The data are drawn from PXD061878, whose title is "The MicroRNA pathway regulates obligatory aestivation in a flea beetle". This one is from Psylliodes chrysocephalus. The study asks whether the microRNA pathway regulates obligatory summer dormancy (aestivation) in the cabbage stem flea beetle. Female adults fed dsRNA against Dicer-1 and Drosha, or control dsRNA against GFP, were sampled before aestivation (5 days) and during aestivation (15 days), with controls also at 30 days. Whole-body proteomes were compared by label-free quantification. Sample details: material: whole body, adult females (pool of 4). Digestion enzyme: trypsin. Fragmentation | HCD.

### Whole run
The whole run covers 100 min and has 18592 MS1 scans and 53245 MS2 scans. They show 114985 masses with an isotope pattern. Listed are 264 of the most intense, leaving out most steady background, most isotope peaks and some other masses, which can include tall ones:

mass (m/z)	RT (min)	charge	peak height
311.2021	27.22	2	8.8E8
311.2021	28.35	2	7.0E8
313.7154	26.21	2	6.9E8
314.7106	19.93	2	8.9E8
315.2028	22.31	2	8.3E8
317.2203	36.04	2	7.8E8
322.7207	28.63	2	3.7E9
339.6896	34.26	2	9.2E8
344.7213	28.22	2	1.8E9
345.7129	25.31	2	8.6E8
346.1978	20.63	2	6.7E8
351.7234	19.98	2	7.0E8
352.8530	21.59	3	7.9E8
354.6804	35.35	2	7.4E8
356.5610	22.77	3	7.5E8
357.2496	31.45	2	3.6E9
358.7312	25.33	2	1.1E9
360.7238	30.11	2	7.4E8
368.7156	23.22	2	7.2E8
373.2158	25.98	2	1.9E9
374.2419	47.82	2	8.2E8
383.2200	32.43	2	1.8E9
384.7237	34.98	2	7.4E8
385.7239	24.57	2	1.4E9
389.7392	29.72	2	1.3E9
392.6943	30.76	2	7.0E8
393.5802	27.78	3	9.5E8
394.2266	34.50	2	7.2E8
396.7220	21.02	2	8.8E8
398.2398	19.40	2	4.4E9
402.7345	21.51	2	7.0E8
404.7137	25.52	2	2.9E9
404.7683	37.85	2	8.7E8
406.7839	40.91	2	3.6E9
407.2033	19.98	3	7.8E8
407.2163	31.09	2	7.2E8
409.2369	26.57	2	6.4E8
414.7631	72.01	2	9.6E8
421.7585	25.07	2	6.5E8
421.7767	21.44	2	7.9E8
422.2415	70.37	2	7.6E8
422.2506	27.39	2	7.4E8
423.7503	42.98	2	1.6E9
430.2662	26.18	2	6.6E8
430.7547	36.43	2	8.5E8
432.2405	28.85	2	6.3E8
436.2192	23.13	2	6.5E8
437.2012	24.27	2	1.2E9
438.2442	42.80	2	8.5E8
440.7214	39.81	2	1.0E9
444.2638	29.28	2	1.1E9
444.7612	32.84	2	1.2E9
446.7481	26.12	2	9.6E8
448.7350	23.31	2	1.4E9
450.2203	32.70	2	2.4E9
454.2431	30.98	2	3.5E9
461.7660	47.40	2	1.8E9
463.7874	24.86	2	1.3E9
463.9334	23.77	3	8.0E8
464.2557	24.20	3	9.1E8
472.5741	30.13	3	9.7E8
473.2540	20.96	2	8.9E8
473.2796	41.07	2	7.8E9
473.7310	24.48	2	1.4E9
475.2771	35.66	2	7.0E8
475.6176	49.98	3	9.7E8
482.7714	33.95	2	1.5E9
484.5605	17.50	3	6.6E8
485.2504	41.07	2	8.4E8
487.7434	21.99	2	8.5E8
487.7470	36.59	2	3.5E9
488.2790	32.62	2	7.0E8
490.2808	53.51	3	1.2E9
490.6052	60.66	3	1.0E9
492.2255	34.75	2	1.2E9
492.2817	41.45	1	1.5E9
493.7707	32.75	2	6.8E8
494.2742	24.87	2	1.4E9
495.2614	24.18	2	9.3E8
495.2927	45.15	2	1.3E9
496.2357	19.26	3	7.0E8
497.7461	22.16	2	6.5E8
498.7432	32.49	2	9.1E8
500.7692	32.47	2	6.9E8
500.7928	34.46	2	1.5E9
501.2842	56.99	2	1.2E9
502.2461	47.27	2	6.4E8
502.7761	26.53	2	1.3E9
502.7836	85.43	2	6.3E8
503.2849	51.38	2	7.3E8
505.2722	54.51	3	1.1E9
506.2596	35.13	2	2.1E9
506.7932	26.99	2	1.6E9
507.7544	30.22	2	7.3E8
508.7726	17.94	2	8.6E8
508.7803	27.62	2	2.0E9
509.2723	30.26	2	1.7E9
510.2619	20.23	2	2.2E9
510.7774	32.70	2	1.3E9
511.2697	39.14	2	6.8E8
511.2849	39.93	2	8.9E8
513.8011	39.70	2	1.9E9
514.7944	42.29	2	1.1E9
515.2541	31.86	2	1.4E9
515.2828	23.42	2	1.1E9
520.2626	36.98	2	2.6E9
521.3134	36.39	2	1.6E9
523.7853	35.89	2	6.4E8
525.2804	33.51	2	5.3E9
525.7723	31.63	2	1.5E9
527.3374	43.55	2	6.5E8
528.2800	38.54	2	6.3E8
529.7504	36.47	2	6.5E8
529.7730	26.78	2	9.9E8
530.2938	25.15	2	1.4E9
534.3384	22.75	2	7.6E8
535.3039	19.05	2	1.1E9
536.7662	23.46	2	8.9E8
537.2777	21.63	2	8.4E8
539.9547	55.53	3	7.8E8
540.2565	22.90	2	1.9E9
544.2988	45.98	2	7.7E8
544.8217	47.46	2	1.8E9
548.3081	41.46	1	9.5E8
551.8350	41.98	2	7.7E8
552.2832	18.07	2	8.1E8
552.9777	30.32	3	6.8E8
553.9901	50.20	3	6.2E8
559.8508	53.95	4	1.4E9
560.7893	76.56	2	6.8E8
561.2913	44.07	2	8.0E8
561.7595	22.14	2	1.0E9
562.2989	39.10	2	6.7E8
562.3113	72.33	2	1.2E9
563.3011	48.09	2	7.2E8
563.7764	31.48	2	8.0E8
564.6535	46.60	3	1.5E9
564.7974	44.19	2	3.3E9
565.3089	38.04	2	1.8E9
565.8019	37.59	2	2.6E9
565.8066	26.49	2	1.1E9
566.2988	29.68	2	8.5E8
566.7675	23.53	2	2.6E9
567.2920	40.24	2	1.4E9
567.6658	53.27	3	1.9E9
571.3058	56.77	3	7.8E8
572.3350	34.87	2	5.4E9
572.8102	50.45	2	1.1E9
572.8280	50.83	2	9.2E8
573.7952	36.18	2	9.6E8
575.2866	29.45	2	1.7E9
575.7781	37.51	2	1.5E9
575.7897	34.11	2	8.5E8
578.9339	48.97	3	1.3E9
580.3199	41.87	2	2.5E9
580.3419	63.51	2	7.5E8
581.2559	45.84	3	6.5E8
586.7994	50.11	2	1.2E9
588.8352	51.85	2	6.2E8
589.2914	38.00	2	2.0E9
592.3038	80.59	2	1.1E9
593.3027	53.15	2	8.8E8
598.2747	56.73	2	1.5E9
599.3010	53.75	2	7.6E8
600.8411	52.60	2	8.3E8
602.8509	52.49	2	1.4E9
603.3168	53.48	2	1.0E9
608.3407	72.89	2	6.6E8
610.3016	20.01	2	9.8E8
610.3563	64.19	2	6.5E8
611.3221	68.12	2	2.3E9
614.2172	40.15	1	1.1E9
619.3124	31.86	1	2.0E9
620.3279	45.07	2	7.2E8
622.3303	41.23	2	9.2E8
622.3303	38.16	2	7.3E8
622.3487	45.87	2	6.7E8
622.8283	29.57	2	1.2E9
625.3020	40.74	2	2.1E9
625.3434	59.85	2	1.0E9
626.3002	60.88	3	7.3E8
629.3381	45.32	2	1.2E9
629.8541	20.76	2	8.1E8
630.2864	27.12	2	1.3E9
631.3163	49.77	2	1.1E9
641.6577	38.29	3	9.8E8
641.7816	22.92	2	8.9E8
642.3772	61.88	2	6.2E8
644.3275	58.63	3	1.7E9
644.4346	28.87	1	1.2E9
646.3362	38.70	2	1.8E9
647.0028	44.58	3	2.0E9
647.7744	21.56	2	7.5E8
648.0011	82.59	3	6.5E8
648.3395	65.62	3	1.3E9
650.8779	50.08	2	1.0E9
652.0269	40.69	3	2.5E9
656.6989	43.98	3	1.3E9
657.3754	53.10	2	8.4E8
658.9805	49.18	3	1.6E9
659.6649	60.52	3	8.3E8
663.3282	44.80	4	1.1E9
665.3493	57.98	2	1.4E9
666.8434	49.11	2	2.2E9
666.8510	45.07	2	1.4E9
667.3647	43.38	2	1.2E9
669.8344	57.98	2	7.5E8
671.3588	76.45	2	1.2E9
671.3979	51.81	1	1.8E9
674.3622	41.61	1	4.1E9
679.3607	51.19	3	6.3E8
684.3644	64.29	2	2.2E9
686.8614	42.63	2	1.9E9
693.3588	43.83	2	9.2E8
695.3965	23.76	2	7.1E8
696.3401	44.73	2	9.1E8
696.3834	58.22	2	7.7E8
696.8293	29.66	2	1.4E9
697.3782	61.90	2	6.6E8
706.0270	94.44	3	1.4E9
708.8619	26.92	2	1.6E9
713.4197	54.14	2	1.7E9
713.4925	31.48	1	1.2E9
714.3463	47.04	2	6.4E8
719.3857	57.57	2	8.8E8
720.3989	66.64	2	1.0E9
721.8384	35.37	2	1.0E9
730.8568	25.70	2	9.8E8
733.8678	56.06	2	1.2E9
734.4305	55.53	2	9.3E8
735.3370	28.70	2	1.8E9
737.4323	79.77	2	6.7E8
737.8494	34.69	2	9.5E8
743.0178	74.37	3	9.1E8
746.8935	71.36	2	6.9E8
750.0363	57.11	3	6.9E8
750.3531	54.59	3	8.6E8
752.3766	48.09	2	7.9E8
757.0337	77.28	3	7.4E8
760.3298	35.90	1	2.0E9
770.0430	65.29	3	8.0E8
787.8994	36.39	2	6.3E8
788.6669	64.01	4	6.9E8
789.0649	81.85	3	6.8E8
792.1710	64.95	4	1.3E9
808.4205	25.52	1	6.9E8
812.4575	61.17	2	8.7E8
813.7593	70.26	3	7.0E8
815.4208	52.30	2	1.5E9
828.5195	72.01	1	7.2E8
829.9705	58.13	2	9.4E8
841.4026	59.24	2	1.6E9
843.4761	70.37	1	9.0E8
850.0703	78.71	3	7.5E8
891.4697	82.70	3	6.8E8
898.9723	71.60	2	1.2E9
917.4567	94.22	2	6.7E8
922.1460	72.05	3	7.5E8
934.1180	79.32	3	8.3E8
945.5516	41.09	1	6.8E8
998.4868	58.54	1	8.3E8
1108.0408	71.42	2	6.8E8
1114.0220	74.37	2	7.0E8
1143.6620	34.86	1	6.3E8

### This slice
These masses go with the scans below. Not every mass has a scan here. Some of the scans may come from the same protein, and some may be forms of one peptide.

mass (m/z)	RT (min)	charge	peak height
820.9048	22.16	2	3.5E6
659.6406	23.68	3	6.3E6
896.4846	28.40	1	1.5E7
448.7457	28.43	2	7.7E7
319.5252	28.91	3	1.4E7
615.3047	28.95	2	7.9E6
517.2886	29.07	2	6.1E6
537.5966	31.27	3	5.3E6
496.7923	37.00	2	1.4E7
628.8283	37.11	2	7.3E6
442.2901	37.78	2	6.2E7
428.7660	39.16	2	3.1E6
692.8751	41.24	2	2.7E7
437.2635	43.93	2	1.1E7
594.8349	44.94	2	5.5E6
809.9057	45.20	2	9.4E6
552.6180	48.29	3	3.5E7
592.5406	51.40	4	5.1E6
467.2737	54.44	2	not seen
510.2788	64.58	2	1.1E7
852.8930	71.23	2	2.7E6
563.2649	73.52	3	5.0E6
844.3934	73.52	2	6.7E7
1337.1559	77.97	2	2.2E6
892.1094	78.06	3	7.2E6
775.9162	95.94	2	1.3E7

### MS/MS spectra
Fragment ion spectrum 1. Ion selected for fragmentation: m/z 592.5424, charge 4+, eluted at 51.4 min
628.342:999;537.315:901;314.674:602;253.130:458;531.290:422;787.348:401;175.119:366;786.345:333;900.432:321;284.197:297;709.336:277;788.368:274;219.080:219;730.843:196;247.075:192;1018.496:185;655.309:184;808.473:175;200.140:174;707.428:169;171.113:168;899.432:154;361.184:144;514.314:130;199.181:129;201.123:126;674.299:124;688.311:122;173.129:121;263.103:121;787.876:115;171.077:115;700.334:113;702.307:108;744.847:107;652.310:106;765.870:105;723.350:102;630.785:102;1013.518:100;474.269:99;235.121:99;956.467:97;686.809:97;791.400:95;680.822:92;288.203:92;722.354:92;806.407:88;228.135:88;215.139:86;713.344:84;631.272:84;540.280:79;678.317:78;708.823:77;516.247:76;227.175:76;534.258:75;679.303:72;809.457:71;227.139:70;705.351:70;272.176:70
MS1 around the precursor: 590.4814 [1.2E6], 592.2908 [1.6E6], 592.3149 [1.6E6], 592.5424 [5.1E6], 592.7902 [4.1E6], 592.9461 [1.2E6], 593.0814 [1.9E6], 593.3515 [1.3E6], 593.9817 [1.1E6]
Fragment assignments: -
Interpretation: none found
Seems to contain ions of: GLLLMDTTYR/2 at m/z 591.81, with 171.113 (b2) | 175.119 (y1) | 284.197 (b3) | 540.280 (y4) | 655.309 (y5) | 786.345 (y6) | 899.432 (y7)

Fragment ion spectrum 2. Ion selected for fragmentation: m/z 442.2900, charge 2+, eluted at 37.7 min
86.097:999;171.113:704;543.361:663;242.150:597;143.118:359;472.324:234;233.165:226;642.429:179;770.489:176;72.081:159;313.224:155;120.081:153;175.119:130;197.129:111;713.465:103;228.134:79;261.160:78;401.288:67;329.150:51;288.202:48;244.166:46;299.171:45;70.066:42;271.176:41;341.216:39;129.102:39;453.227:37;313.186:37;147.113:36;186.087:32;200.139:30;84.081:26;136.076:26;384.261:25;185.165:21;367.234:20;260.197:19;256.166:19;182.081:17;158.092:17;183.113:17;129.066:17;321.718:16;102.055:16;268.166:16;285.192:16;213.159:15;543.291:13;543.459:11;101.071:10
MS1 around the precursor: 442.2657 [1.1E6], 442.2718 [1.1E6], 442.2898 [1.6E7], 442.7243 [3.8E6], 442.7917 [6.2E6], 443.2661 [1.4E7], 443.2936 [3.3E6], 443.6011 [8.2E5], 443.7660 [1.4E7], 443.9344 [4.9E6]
Fragment assignments: 72.081 (imm V) | 86.097 (imm L/I) | 101.071 (internal-GA-CO) | 129.066 (internal-GA) | 143.118 (a2) | 158.092 (y1-NH3) | 171.113 (b2) | 175.119 (y1) | 228.134 (internal-GAV) | 242.150 (b3) | 256.166 (internal-AAL) | 271.176 (y2-NH3) | 288.202 (y2) | 299.171 (internal-GAVA) | 313.186 (internal-AVAA) | 313.224 (a4) | 321.718 (y6 2+) | 341.216 (b4) | 384.261 (y3-NH3) | 401.288 (y3) | 472.324 (y4) | 543.361 (y5) | 642.429 (y6) | 713.465 (y7) | 770.489 (y8)
Interpretation: LGAVAALIR (very strong, 99%)
Source protein: Carboxypeptidase Q (PSYICH_LOCUS3132, A0A9P0CGI2)

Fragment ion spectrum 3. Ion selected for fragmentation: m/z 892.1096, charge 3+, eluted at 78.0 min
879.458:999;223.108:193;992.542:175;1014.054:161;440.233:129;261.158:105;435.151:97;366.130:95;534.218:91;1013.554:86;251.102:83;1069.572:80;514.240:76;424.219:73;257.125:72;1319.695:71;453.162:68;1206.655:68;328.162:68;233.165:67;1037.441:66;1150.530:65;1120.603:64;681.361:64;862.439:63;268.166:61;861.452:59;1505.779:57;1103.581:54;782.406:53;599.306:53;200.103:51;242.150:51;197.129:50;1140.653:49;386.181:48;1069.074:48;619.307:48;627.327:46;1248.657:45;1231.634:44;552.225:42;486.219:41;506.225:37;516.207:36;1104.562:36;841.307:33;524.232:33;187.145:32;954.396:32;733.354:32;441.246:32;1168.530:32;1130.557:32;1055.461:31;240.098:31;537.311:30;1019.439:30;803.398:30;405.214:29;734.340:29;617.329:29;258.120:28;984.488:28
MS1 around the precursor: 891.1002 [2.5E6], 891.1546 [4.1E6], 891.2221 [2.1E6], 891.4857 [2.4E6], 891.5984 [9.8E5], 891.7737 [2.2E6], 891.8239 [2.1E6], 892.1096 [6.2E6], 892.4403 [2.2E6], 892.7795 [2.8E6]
Fragment assignments: 200.103 (internal-AQ) | 223.108 (a2) | 242.150 (internal-QI) | 251.102 (b2) | 257.125 (internal-QQ) | 261.158 (y2) | 328.162 (internal-AQQ) | 366.130 (b3) | 386.181 (internal-WAQ) | 424.219 (y3) | 435.151 (b4-H2O) | 440.233 (y8 2+) | 441.246 (internal-AQQI) | 453.162 (b4) | 514.240 (internal-WAQQ) | 524.232 (a5) | 534.218 (b5-H2O) | 537.311 (y4) | 552.225 (b5) | 619.307 (internal-PTGSLY) | 681.361 (y6) | 782.406 (y7) | 861.452 (y8-H2O) | 862.439 (y8-NH3) | 879.458 (y8) | 954.396 (b9) | 992.542 (y9) | 1037.441 (b10-H2O) | 1055.461 (b10) | 1103.581 (y10-NH3) | 1120.603 (y10) | 1150.530 (b11-H2O) | 1168.530 (b11) | 1231.634 (y11-NH3) | 1248.657 (y11) | 1319.695 (y12) | 1505.779 (y13)
Interpretation: SYDSVSSDITIWAQQIPTGSLYNK as its M+1 isotope (very strong, 99%)
Source protein: Carboxypeptidase Q (PSYICH_LOCUS3132, A0A9P0CGI2)

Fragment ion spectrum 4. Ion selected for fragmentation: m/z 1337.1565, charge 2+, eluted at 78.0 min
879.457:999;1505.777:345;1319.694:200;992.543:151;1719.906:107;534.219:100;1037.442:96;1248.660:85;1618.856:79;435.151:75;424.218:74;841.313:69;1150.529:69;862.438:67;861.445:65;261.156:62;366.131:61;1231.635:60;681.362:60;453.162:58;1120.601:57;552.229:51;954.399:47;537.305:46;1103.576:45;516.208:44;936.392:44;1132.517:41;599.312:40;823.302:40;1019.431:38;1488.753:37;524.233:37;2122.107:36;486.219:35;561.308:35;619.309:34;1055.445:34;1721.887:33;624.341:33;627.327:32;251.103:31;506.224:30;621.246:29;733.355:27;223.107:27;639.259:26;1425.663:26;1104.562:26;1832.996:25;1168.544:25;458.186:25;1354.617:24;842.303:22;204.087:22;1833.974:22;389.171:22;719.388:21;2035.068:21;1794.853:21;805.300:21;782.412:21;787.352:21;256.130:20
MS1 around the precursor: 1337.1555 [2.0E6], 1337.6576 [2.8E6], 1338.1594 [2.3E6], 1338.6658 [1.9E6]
Fragment assignments: 223.107 (a2) | 251.103 (b2) | 256.130 (internal-PTG) | 261.156 (y2) | 366.131 (b3) | 424.218 (y3) | 435.151 (b4-H2O) | 453.162 (b4) | 524.233 (a5) | 534.219 (b5-H2O) | 537.305 (y4) | 552.229 (b5) | 619.309 (internal-PTGSLY) | 621.246 (b6-H2O) | 624.341 (y5) | 639.259 (b6) | 681.362 (y6) | 782.412 (y7) | 823.302 (b8-H2O) | 841.313 (b8) | 861.445 (y8-H2O) | 862.438 (y8-NH3) | 879.457 (y8) | 936.392 (b9-H2O) | 954.399 (b9) | 992.543 (y9) | 1037.442 (b10-H2O) | 1055.445 (b10) | 1103.576 (y10-NH3) | 1120.601 (y10) | 1150.529 (b11-H2O) | 1168.544 (b11) | 1231.635 (y11-NH3) | 1248.660 (y11) | 1319.694 (y12) | 1354.617 (b12) | 1425.663 (b13) | 1488.753 (y13-NH3) | 1505.777 (y13) | 1618.856 (y14) | 1719.906 (y15) | 1794.853 (b16) | 1832.996 (y16) | 2035.068 (y18) | 2122.107 (y19)
Interpretation: SYDSVSSDITIWAQQIPTGSLYNK (very strong, 99%)
Source protein: Carboxypeptidase Q (PSYICH_LOCUS3132, A0A9P0CGI2)

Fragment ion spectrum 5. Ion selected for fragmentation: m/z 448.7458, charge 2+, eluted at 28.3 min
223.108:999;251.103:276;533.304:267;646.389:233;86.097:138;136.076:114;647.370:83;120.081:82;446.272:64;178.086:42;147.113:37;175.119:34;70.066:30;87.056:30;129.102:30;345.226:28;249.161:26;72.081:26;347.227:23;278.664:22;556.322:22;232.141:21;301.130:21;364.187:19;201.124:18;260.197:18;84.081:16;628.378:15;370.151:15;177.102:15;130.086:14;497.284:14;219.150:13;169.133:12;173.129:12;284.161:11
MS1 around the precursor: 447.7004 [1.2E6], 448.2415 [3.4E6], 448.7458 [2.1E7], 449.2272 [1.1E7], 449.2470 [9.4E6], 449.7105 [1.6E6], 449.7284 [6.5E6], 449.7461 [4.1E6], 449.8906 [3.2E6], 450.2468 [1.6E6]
Fragment assignments: 86.097 (imm L/I) | 136.076 (imm Y) | 173.129 (internal-LS-CO) | 175.119 (y1) | 201.124 (internal-LS) | 223.108 (a2) | 232.141 (y2) | 251.103 (b2) | 345.226 (y3) | 364.187 (b3) | 446.272 (y4) | 533.304 (y5) | 628.378 (y6-H2O) | 646.389 (y6)
Interpretation: SYLSTLGR (very strong, 99%)
Source protein: NADH dehydrogenase [ubiquinone] 1 alpha subcomplex subunit 11 (PSYICH_LOCUS10829, A0A9P0D1J9)

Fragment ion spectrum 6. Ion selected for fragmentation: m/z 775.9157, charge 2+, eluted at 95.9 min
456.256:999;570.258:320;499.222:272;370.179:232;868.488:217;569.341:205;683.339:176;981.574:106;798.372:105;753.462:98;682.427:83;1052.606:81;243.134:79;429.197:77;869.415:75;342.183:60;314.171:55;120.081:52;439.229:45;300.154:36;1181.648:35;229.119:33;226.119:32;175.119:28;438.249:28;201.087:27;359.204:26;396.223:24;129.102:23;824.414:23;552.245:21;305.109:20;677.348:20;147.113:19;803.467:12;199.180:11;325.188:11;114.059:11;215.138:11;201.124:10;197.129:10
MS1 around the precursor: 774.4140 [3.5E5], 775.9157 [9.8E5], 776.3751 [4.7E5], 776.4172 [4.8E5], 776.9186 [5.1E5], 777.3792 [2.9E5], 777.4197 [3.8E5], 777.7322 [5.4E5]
Fragment assignments: -
Interpretation: unassigned

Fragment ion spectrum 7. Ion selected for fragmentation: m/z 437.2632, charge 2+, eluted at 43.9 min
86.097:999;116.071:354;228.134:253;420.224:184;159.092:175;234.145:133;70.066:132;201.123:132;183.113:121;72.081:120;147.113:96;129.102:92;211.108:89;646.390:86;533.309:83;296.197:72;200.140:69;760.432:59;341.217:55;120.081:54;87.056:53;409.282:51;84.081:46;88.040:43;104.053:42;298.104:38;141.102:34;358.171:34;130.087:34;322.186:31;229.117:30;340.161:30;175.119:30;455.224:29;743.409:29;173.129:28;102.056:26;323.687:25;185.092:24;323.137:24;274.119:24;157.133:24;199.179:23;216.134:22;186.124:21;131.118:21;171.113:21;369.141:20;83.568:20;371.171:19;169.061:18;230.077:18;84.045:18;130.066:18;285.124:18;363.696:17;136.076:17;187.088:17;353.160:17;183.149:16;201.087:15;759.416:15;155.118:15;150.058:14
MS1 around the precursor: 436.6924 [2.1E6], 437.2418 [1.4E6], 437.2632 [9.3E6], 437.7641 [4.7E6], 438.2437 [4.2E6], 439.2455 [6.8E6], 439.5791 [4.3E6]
Fragment assignments: 84.081 (imm K-NH3) | 86.097 (imm L/I) | 87.056 (imm N) | 129.102 (y1-H2O) | 130.087 (y1-NH3) | 147.113 (y1) | 159.092 (imm W) | 200.140 (a2) | 211.108 (b2-NH3) | 216.134 (y2-H2O) | 228.134 (b2) | 234.145 (y2) | 274.119 (internal-WS) | 341.217 (b3) | 420.224 (y3) | 533.309 (y4) | 646.390 (y5) | 743.409 (y6-NH3) | 760.432 (y6)
Interpretation: LNLLWSK (very strong, 99%)
Source protein: Alpha-2-macroglobulin receptor-associated protein (PSYICH_LOCUS12644, A0A9P0GIL1)

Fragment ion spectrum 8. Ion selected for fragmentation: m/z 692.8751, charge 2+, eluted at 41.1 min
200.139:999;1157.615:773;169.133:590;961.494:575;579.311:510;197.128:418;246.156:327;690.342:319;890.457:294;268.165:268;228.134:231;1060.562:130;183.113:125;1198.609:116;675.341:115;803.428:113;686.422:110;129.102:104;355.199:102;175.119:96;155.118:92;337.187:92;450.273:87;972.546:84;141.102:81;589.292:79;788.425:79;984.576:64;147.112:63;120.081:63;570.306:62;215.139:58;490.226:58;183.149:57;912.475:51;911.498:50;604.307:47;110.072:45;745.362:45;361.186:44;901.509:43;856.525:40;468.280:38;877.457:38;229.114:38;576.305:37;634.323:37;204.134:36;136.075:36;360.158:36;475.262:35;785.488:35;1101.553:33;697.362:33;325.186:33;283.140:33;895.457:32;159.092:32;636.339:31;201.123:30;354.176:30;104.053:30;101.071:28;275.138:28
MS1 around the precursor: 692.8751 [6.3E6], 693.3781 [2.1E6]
Fragment assignments: 169.133 (internal-PV-CO) | 175.119 (y1) | 183.113 (internal-SI-H2O) | 197.128 (internal-PV) | 200.139 (a2) | 201.123 (internal-SI) | 215.139 (internal-IT) | 228.134 (b2) | 246.156 (y2) | 268.165 (internal-PVA) | 325.186 (b3) | 355.199 (internal-PVAS) | 361.186 (y3) | 468.280 (internal-PVASI) | 490.226 (y4) | 570.306 (y11-H2O 2+) | 579.311 (y11 2+) | 589.292 (y5) | 690.342 (y6) | 803.428 (y7) | 890.457 (y8) | 961.494 (y9) | 1060.562 (y10) | 1157.615 (y11)
Interpretation: NIPVASITVEDAR (very strong, 99%)
Source protein: Carboxypeptidase Q (PSYICH_LOCUS3132, A0A9P0CGI2)

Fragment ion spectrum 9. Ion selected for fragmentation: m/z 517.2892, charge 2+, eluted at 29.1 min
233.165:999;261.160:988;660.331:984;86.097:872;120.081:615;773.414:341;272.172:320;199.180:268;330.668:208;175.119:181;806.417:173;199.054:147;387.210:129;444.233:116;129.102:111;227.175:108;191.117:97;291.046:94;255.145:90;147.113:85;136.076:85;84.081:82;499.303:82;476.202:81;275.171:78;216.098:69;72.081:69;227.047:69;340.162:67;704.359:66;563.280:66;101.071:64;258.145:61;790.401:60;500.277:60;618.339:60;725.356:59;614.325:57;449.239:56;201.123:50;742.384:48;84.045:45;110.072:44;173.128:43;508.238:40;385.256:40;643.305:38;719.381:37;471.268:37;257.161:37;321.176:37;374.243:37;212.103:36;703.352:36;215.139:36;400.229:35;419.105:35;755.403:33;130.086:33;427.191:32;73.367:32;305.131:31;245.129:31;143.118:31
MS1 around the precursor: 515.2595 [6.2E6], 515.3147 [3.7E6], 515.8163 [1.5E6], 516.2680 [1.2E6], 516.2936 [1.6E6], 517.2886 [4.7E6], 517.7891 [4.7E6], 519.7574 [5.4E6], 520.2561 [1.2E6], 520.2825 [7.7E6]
Fragment assignments: 84.045 (imm Q-NH3) | 84.081 (imm K-NH3) | 86.097 (imm L/I) | 101.071 (imm Q) | 120.081 (imm F) | 129.102 (y1-H2O) | 130.086 (y1-NH3) | 147.113 (y1) | 199.180 (internal-LL-CO) | 212.103 (internal-PN) | 216.098 (internal-QS) | 227.175 (internal-LL) | 233.165 (a2) | 261.160 (b2) | 321.176 (y3) | 330.668 (y6 2+) | 340.162 (internal-PNQ) | 374.243 (b3) | 387.210 (y7 2+) | 427.191 (internal-PNQS) | 449.239 (y4) | 563.280 (y5) | 643.305 (y6-NH3) | 660.331 (y6) | 755.403 (y7-H2O) | 773.414 (y7)
Interpretation: FLLPNQSSK (very strong, 99%)
Source protein: Pleckstrin homology domain-containing family F member 2 (PSYICH_LOCUS1933, A0A9P0G792)

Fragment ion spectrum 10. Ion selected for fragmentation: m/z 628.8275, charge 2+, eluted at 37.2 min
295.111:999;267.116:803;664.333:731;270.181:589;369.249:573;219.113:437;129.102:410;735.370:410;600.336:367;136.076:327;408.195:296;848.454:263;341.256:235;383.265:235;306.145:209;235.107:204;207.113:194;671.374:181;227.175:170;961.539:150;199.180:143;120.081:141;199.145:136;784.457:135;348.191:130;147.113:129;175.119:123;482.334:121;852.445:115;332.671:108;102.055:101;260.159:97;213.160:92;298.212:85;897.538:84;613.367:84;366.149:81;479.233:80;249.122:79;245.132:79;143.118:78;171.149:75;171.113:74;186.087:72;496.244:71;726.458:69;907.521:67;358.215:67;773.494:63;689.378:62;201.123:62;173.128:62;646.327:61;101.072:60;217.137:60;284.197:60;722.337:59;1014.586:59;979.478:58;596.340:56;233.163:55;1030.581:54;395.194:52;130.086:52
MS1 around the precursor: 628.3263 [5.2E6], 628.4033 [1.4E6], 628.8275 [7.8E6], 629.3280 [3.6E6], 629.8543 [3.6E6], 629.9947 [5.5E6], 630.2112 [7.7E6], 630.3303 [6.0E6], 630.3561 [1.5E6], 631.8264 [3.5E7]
Fragment assignments: 129.102 (y1-H2O) | 130.086 (y1-NH3) | 136.076 (imm Y) | 147.113 (y1) | 267.116 (a2) | 295.111 (b2) | 298.212 (internal-ILA) | 332.671 (y6 2+) | 358.215 (internal-MIL) | 395.194 (y3) | 408.195 (b3) | 496.244 (y4) | 600.336 (y6-CH4SO) | 646.327 (y6-H2O) | 664.333 (y6) | 671.374 (y7-CH4SO) | 735.370 (y7) | 784.457 (y8-CH4SO) | 848.454 (y8) | 897.538 (y9-CH4SO) | 961.539 (y9)
Interpretation: YMILAPATM(ox)TK as its M+1 isotope (strong, 90%)
Source protein: Myosin heavy chain, muscle (PSYICH_LOCUS1747, A0A9P0CBR1)

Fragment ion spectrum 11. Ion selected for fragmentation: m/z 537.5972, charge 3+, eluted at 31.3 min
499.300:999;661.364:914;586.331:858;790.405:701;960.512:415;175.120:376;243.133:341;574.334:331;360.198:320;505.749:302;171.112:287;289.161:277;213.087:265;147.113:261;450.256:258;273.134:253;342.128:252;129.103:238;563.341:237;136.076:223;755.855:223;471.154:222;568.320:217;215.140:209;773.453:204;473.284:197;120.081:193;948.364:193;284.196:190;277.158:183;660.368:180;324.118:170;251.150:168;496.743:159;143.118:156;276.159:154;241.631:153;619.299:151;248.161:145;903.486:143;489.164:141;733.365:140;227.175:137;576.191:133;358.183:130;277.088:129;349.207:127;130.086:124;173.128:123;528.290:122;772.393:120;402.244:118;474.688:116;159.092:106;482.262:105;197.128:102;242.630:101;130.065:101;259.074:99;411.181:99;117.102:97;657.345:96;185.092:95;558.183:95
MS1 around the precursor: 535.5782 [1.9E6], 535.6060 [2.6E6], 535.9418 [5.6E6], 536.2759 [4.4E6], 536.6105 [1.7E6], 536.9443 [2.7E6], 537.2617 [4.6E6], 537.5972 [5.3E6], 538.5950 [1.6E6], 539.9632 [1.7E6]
Fragment assignments: 129.103 (y1-H2O) | 130.086 (y1-NH3) | 136.076 (imm Y) | 147.113 (y1) | 248.161 (y2) | 349.207 (y3) | 450.256 (y4) | 474.688 (b7 2+) | 563.341 (y5) | 619.299 (y10 2+) | 755.855 (y12 2+) | 948.364 (b7)
Interpretation: VC(cam)LHC(cam)YDVLTTTK as its M+1 isotope (strong, 90%)
Source protein: Pleckstrin homology domain-containing family F member 2 (PSYICH_LOCUS1933, A0A9P0G792)

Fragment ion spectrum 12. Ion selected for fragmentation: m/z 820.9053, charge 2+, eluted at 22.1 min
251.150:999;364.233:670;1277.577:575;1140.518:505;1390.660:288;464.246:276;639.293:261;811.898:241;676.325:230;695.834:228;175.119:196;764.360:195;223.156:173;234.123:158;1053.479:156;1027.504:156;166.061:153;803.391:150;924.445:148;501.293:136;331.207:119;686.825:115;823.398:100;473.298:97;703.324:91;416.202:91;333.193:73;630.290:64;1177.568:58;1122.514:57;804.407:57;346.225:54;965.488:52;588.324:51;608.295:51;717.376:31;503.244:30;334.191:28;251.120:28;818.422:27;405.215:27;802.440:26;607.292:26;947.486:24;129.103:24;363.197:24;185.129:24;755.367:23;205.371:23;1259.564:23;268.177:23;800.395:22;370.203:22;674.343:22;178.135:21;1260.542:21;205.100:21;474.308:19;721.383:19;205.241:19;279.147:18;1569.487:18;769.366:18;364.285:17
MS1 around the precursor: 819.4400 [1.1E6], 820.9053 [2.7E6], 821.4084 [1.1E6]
Fragment assignments: 175.119 (y1) | 223.156 (a2) | 251.150 (b2) | 346.225 (b3-H2O) | 363.197 (y3) | 364.233 (b3) | 464.246 (y4) | 473.298 (a4) | 501.293 (b4) | 588.324 (b5) | 630.290 (y11-H2O 2+) | 639.293 (y11 2+) | 676.325 (y6) | 686.825 (y12-H2O 2+) | 695.834 (y12 2+) | 717.376 (b6) | 755.367 (y13-H2O 2+) | 764.360 (y13 2+) | 800.395 (b7-H2O) | 811.898 (precursor-H2O 2+) | 818.422 (b7) | 823.398 (y7) | 924.445 (y8) | 947.486 (b8-H2O) | 965.488 (b8) | 1053.479 (y9) | 1122.514 (y10-H2O) | 1140.518 (y10) | 1177.568 (b10) | 1259.564 (y11-H2O) | 1260.542 (y11-NH3) | 1277.577 (y11) | 1390.660 (y12)
Interpretation: LHLHSETFPDTTSR (very strong, 99%)
Source protein: Carboxypeptidase Q (PSYICH_LOCUS3132, A0A9P0CGI2)

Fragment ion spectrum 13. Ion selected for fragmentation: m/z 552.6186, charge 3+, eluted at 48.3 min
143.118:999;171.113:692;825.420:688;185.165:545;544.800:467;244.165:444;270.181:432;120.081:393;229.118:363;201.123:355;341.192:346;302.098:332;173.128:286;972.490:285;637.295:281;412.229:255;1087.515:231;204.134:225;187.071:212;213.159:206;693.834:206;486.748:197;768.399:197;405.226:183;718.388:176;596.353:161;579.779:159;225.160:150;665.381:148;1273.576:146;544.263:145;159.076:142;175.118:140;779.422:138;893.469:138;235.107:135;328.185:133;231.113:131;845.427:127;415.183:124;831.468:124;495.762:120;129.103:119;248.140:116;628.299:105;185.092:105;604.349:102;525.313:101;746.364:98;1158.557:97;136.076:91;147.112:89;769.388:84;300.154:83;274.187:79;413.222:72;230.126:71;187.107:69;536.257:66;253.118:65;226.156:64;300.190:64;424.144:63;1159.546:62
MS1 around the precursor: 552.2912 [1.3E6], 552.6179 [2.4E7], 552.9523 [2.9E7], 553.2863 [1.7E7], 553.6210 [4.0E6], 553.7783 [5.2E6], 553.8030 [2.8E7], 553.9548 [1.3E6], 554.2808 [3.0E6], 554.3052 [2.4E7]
Fragment assignments: -
Interpretation: none found

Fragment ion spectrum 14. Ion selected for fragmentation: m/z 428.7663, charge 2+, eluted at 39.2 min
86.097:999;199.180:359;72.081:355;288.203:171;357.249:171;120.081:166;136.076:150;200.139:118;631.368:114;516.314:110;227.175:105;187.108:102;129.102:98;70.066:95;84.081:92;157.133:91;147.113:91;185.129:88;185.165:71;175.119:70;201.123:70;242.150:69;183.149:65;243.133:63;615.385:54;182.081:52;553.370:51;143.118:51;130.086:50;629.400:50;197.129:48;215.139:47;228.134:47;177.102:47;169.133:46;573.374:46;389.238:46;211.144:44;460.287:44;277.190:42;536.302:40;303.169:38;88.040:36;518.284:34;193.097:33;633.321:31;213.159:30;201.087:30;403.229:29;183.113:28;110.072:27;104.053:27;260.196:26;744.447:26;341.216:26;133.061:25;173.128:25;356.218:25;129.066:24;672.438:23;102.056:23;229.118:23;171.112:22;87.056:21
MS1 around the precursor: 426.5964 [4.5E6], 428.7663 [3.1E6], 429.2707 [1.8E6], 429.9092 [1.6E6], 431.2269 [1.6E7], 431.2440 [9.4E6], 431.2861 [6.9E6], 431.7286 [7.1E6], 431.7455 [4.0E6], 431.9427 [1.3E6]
Fragment assignments: 72.081 (imm V) | 86.097 (imm L/I) | 88.040 (imm D) | 129.066 (b2) | 175.119 (y1) | 242.150 (b3) | 288.203 (y2) | 341.216 (b4) | 403.229 (y3) | 516.314 (y4) | 615.385 (y5)
Interpretation: AGIVLDIR (moderate, 75%); else something unlisted (very weak, 25%)
Source protein: RING-type E3 ubiquitin transferase (PSYICH_LOCUS3269, A0A9P0CKJ3), if the peptide is right

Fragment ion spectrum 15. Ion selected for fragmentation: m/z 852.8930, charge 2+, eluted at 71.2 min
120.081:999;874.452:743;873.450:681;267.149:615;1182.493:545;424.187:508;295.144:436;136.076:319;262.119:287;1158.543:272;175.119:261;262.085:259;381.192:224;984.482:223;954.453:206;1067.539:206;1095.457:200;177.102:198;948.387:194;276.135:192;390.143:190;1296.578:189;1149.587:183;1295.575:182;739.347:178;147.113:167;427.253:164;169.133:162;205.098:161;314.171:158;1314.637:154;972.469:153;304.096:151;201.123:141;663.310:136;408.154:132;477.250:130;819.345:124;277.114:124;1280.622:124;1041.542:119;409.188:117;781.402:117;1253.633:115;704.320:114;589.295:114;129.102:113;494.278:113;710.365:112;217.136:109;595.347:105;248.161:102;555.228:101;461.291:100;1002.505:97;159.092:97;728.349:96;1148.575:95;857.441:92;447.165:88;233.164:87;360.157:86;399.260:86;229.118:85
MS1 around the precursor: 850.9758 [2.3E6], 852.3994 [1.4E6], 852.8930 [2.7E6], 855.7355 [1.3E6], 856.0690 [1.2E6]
Fragment assignments: 120.081 (imm F) | 129.102 (y1-H2O) | 147.113 (y1) | 159.092 (imm W) | 248.161 (y2) | 262.085 (b2) | 390.143 (b3) | 447.165 (b4) | 595.347 (y5) | 710.365 (y6) | 857.441 (y7) | 954.453 (y8-H2O) | 972.469 (y8) | 1158.543 (y9) | 1314.637 (y11)
Interpretation: M(ox)NQGVWDFDFSLTK as its M+1 isotope (very strong, 99%)
Source protein: NADH dehydrogenase [ubiquinone] 1 alpha subcomplex subunit 11 (PSYICH_LOCUS10829, A0A9P0D1J9)

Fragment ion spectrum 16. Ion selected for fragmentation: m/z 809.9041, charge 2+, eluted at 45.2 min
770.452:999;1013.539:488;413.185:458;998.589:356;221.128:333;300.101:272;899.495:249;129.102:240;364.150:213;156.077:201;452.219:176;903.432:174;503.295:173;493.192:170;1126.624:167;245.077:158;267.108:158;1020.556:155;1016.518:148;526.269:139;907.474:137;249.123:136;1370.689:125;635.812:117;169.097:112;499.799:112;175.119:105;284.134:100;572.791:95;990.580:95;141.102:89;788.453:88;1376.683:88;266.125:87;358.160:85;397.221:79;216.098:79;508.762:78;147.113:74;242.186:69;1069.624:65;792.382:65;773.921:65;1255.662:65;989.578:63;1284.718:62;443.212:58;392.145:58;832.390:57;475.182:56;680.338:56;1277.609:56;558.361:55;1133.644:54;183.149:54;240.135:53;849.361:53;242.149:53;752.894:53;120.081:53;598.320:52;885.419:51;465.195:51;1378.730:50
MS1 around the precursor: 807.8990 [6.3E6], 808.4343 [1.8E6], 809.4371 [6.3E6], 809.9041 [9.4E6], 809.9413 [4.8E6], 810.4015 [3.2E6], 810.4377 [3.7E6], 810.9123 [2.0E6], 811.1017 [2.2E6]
Fragment assignments: 120.081 (imm F) | 175.119 (y1) | 221.128 (a2) | 242.149 (internal-AAV) | 249.123 (b2) | 358.160 (internal-DEL) | 364.150 (b3) | 392.145 (internal-FDE) | 465.195 (a4) | 475.182 (b4-H2O) | 493.192 (b4) | 503.295 (y5) | 770.452 (y8) | 849.361 (b7) | 899.495 (y9) | 1013.539 (y10) | 1126.624 (y11) | 1255.662 (y12) | 1370.689 (y13)
Interpretation: TFDELNEPAVSAAVR (very strong, 99%)
Source protein: Carboxypeptidase Q (PSYICH_LOCUS3132, A0A9P0CGI2)
Likely also present: APAGSTILSVDTSSALK/2 at m/z 809.44, with 147.113 (y1) | 169.097 (b2) | 240.135 (b3) | 598.320 (b7) | 907.474 (y9) | 1020.556 (y10) | 1133.644 (y11)

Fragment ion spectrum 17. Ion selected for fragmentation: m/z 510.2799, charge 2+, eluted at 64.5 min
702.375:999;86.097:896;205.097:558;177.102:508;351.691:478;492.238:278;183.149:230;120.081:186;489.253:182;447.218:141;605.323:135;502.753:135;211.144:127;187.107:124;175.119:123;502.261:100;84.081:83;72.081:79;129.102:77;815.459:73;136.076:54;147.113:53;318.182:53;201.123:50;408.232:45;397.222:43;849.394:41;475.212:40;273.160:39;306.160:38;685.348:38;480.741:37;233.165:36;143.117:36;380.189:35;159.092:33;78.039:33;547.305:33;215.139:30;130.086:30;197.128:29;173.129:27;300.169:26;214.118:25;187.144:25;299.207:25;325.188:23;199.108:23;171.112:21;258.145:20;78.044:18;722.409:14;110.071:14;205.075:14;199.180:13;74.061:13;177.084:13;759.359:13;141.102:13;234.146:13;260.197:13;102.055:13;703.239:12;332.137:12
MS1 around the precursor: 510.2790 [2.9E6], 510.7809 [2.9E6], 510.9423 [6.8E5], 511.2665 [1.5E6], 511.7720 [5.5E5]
Fragment assignments: 86.097 (imm L/I) | 120.081 (imm F) | 159.092 (imm W) | 175.119 (y1) | 177.102 (a2) | 183.149 (internal-LP-CO) | 205.097 (b2) | 211.144 (internal-LP) | 300.169 (b3-H2O) | 306.160 (y2) | 318.182 (b3) | 351.691 (y5 2+) | 397.222 (b4-H2O) | 408.232 (y6 2+) | 475.212 (y3-NH3) | 492.238 (y3) | 605.323 (y4) | 685.348 (y5-NH3) | 702.375 (y5) | 815.459 (y6)
Interpretation: GFLPIWMR (very strong, 99%)
Source protein: Mitochondrial uncoupling protein 4 (PSYICH_LOCUS13519, A0A9P0D6Z4)

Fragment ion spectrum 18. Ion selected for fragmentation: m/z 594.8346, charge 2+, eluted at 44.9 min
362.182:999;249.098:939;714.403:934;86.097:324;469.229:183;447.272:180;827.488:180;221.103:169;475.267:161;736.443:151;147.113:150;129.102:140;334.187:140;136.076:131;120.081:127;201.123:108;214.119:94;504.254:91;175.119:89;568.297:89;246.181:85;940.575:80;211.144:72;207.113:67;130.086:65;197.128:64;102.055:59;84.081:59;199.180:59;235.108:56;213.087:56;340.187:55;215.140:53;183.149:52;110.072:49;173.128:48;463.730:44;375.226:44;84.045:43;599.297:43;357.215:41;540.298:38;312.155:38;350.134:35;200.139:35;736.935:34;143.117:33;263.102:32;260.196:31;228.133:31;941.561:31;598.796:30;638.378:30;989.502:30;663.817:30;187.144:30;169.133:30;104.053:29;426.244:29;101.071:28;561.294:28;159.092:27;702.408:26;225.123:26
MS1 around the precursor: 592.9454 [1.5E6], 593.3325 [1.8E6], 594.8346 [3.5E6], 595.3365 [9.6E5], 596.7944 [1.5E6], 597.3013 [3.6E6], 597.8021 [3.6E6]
Fragment assignments: 84.045 (a1) | 84.081 (imm K-NH3) | 86.097 (imm L/I) | 101.071 (imm Q) | 102.055 (imm E) | 110.072 (imm H) | 129.102 (y1-H2O) | 130.086 (y1-NH3) | 147.113 (y1) | 183.149 (internal-IP-CO) | 211.144 (internal-IP) | 221.103 (a2) | 246.181 (y2) | 249.098 (b2) | 334.187 (a3) | 340.187 (internal-PLE) | 357.215 (y3-H2O) | 362.182 (b3) | 375.226 (y3) | 447.272 (a4) | 463.730 (b8-NH3 2+) | 469.229 (internal-PLEE) | 475.267 (b4) | 568.297 (internal-PLEEV) | 714.403 (y6) | 827.488 (y7) | 940.575 (y8)
Interpretation: (pyro)-QHIIPLEEVK (very strong, 99%)
Source protein: Pleckstrin homology domain-containing family F member 2 (PSYICH_LOCUS1933, A0A9P0G792)

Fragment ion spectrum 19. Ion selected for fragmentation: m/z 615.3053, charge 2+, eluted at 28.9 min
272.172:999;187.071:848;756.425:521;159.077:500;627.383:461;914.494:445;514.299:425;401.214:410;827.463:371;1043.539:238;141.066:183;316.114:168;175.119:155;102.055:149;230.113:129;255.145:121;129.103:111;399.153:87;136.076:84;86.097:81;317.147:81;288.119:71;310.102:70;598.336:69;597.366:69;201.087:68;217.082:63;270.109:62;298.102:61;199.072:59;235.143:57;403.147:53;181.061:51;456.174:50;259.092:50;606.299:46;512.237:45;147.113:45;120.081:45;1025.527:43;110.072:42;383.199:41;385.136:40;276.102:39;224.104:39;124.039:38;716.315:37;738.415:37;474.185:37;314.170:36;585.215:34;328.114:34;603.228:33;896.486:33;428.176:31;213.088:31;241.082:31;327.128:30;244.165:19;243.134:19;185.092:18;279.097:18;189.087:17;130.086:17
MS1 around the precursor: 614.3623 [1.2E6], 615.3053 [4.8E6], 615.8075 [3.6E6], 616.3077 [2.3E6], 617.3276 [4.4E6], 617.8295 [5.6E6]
Fragment assignments: 86.097 (imm L/I) | 102.055 (imm E) | 159.077 (a2) | 175.119 (y1) | 187.071 (b2) | 189.087 (internal-ES-CO) | 199.072 (internal-ES-H2O) | 201.087 (internal-AE) | 217.082 (internal-ES) | 241.082 (internal-EE-H2O) | 243.134 (internal-EL) | 255.145 (y2-NH3) | 259.092 (internal-EE) | 272.172 (y2) | 288.119 (a3) | 298.102 (b3-H2O) | 314.170 (internal-AEL) | 316.114 (b3) | 385.136 (b4-H2O) | 401.214 (y3) | 403.147 (b4) | 456.174 (b5-H2O) | 474.185 (b5) | 514.299 (y4) | 585.215 (b6-H2O) | 603.228 (b6) | 606.299 (precursor-H2O 2+) | 627.383 (y5) | 716.315 (b7) | 738.415 (y6-H2O) | 756.425 (y6) | 827.463 (y7) | 896.486 (y8-H2O) | 914.494 (y8) | 1025.527 (y9-H2O) | 1043.539 (y9)
Interpretation: GEESAELLEPR (very strong, 99%)
Source protein: Carboxypeptidase Q (PSYICH_LOCUS3132, A0A9P0CGI2)

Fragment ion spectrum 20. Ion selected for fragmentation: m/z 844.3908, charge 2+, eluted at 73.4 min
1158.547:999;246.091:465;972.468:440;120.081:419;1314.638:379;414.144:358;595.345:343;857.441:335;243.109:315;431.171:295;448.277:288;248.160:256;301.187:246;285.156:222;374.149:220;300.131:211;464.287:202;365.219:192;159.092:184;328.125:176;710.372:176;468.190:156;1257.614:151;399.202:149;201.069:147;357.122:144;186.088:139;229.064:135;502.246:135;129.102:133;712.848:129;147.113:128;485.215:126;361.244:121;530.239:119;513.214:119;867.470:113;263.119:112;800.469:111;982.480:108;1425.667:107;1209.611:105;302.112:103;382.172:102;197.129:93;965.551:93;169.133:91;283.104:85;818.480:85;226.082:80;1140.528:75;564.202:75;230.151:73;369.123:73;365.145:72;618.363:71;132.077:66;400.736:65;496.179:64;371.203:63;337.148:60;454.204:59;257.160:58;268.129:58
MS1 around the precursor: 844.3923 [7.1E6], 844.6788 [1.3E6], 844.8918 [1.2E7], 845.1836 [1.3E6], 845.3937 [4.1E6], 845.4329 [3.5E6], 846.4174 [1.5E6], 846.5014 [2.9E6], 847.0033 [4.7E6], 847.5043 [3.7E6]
Fragment assignments: 120.081 (imm F) | 129.102 (y1-H2O) | 147.113 (y1) | 159.092 (imm W) | 186.088 (internal-QG) | 229.064 (b2-NH3) | 230.151 (y2-H2O) | 243.109 (internal-NQ) | 246.091 (b2) | 248.160 (y2) | 285.156 (internal-QGV) | 300.131 (internal-NQG) | 302.112 (internal-WD) | 357.122 (b3-NH3) | 361.244 (y3) | 374.149 (b3) | 399.202 (internal-NQGV) | 414.144 (b4-NH3) | 431.171 (b4) | 448.277 (y4) | 502.246 (a5) | 513.214 (b5-NH3) | 530.239 (b5) | 595.345 (y5) | 710.372 (y6) | 712.848 (y12-H2O 2+) | 857.441 (y7) | 972.468 (y8) | 1140.528 (y9-H2O) | 1158.547 (y9) | 1257.614 (y10) | 1314.638 (y11) | 1425.667 (y12-NH3)
Interpretation: MNQGVWDFDFSLTK (very strong, 99%)
Source protein: NADH dehydrogenase [ubiquinone] 1 alpha subcomplex subunit 11 (PSYICH_LOCUS10829, A0A9P0D1J9)

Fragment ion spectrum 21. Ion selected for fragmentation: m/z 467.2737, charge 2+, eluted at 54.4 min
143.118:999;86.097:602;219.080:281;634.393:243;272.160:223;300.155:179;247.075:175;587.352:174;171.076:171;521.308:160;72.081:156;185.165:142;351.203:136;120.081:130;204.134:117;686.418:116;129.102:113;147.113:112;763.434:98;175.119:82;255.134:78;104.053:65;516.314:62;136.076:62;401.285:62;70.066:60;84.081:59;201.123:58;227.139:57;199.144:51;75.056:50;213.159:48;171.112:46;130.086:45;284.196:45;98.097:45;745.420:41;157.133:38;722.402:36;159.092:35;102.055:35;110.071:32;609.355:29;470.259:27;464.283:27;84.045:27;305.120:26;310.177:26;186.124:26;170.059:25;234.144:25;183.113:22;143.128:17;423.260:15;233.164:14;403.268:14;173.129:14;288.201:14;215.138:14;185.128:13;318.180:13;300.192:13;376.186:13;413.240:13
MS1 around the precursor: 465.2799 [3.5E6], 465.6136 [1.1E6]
Fragment assignments: 84.045 (imm E-H2O) | 84.081 (imm K-NH3) | 86.097 (imm L/I) | 102.055 (imm E) | 120.081 (imm F) | 129.102 (y1-H2O) | 130.086 (y1-NH3) | 143.118 (a2) | 147.113 (y1) | 171.112 (b2) | 272.160 (a3) | 300.155 (b3) | 413.240 (b4) | 521.308 (y4) | 634.393 (y5) | 745.420 (y6-H2O) | 763.434 (y6)
Interpretation: IGEIFINK (strong, 90%)
Source protein: Uncharacterized protein (PSYICH_LOCUS13250, A0A9P0DAV5)

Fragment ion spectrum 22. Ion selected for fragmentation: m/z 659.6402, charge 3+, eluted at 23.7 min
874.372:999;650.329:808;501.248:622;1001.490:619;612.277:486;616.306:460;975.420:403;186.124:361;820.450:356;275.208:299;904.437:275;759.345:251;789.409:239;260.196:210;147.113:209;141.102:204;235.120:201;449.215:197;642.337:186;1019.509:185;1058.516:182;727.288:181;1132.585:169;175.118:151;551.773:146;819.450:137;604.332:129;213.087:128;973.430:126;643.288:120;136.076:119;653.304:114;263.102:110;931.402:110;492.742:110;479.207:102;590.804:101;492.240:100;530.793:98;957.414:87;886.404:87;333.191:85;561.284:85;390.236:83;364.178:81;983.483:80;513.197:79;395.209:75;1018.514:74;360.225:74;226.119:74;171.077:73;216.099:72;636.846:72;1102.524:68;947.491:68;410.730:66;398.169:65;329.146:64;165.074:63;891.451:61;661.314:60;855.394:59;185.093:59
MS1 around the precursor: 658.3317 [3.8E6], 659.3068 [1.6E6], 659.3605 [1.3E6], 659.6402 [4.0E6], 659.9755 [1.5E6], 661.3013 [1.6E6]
Fragment assignments: 136.076 (imm Y) | 147.113 (y1) | 185.093 (internal-PD-CO) | 213.087 (internal-PD) | 263.102 (internal-FD) | 275.208 (y2) | 390.236 (y3) | 395.209 (y7 2+) | 398.169 (internal-PDGQ) | 449.215 (b3) | 479.207 (b7-H2O 2+) | 492.240 (y9-H2O 2+) | 492.742 (y9-H2O 2+ isotope) | 501.248 (y9 2+) | 513.197 (internal-PDGQD) | 551.773 (y10 2+) | 604.332 (y5) | 612.277 (b4) | 653.304 (precursor-H2O 3+) | 759.345 (b5) | 789.409 (y7) | 874.372 (b6) | 904.437 (y8) | 957.414 (b7-H2O) | 975.420 (b7) | 983.483 (y9-H2O) | 1001.490 (y9)
Interpretation: RYEYFDTPDGQDVDKK as its M+1 isotope (very strong, 99%)
Source protein: NADH dehydrogenase [ubiquinone] 1 alpha subcomplex subunit 11 (PSYICH_LOCUS10829, A0A9P0D1J9)

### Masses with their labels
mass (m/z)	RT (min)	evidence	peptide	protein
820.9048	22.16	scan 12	LHLHSETFPDTTSR	Carboxypeptidase Q (A0A9P0CGI2)
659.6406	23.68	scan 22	RYEYFDTPDGQDVDKK as its M+1 isotope	NADH dehydrogenase [ubiquinone] 1 alpha subcomplex subunit 11 (A0A9P0D1J9)
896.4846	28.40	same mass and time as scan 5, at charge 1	SYLSTLGR	NADH dehydrogenase [ubiquinone] 1 alpha subcomplex subunit 11 (A0A9P0D1J9)
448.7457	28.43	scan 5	SYLSTLGR	NADH dehydrogenase [ubiquinone] 1 alpha subcomplex subunit 11 (A0A9P0D1J9)
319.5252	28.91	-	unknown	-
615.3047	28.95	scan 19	GEESAELLEPR	Carboxypeptidase Q (A0A9P0CGI2)
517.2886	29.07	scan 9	FLLPNQSSK	Pleckstrin homology domain-containing family F member 2 (A0A9P0G792)
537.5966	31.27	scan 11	VC(cam)LHC(cam)YDVLTTTK as its M+1 isotope	Pleckstrin homology domain-containing family F member 2 (A0A9P0G792)
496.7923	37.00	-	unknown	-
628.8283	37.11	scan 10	YMILAPATM(ox)TK as its M+1 isotope	Myosin heavy chain, muscle (A0A9P0CBR1)
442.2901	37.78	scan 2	LGAVAALIR	Carboxypeptidase Q (A0A9P0CGI2)
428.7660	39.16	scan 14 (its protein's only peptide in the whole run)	AGIVLDIR (uncertain)	RING-type E3 ubiquitin transferase (A0A9P0CKJ3), if the peptide is right (rests on one peptide)
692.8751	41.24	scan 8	NIPVASITVEDAR	Carboxypeptidase Q (A0A9P0CGI2)
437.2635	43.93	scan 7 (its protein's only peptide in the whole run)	LNLLWSK	Alpha-2-macroglobulin receptor-associated protein (A0A9P0GIL1) (rests on one peptide)
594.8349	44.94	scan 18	(pyro)-QHIIPLEEVK	Pleckstrin homology domain-containing family F member 2 (A0A9P0G792)
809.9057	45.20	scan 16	TFDELNEPAVSAAVR	Carboxypeptidase Q (A0A9P0CGI2)
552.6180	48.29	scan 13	unknown	-
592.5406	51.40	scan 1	unknown	-
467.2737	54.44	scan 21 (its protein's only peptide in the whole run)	IGEIFINK	Uncharacterized protein (A0A9P0DAV5) (rests on one peptide)
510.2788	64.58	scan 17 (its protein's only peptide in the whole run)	GFLPIWMR	Mitochondrial uncoupling protein 4 (A0A9P0D6Z4) (rests on one peptide)
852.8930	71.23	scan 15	M(ox)NQGVWDFDFSLTK as its M+1 isotope	NADH dehydrogenase [ubiquinone] 1 alpha subcomplex subunit 11 (A0A9P0D1J9)
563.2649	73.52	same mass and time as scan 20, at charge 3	MNQGVWDFDFSLTK	NADH dehydrogenase [ubiquinone] 1 alpha subcomplex subunit 11 (A0A9P0D1J9)
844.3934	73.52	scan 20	MNQGVWDFDFSLTK	NADH dehydrogenase [ubiquinone] 1 alpha subcomplex subunit 11 (A0A9P0D1J9)
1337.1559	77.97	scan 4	SYDSVSSDITIWAQQIPTGSLYNK	Carboxypeptidase Q (A0A9P0CGI2)
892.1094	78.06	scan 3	SYDSVSSDITIWAQQIPTGSLYNK as its M+1 isotope	Carboxypeptidase Q (A0A9P0CGI2)
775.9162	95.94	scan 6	unknown	-

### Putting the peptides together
- Scans 2, 3, 4, 8, 12, 16 and 19: 6 peptides of Carboxypeptidase Q (PSYICH_LOCUS3132, A0A9P0CGI2). These scans cover residues 7-17, 46-60, 90-98, 121-133, 149-162 and 295-318 of its 390 residues.
- Scans 5, 15, 20 and 22: 3 peptides of NADH dehydrogenase [ubiquinone] 1 alpha subcomplex subunit 11 (PSYICH_LOCUS10829, A0A9P0D1J9). These scans cover residues 7-22, 50-57 and 145-158 of its 170 residues.
- Scans 9, 11 and 18: 3 peptides of Pleckstrin homology domain-containing family F member 2 (PSYICH_LOCUS1933, A0A9P0G792). These scans cover residues 77-86, 191-199 and 203-215 of its 265 residues.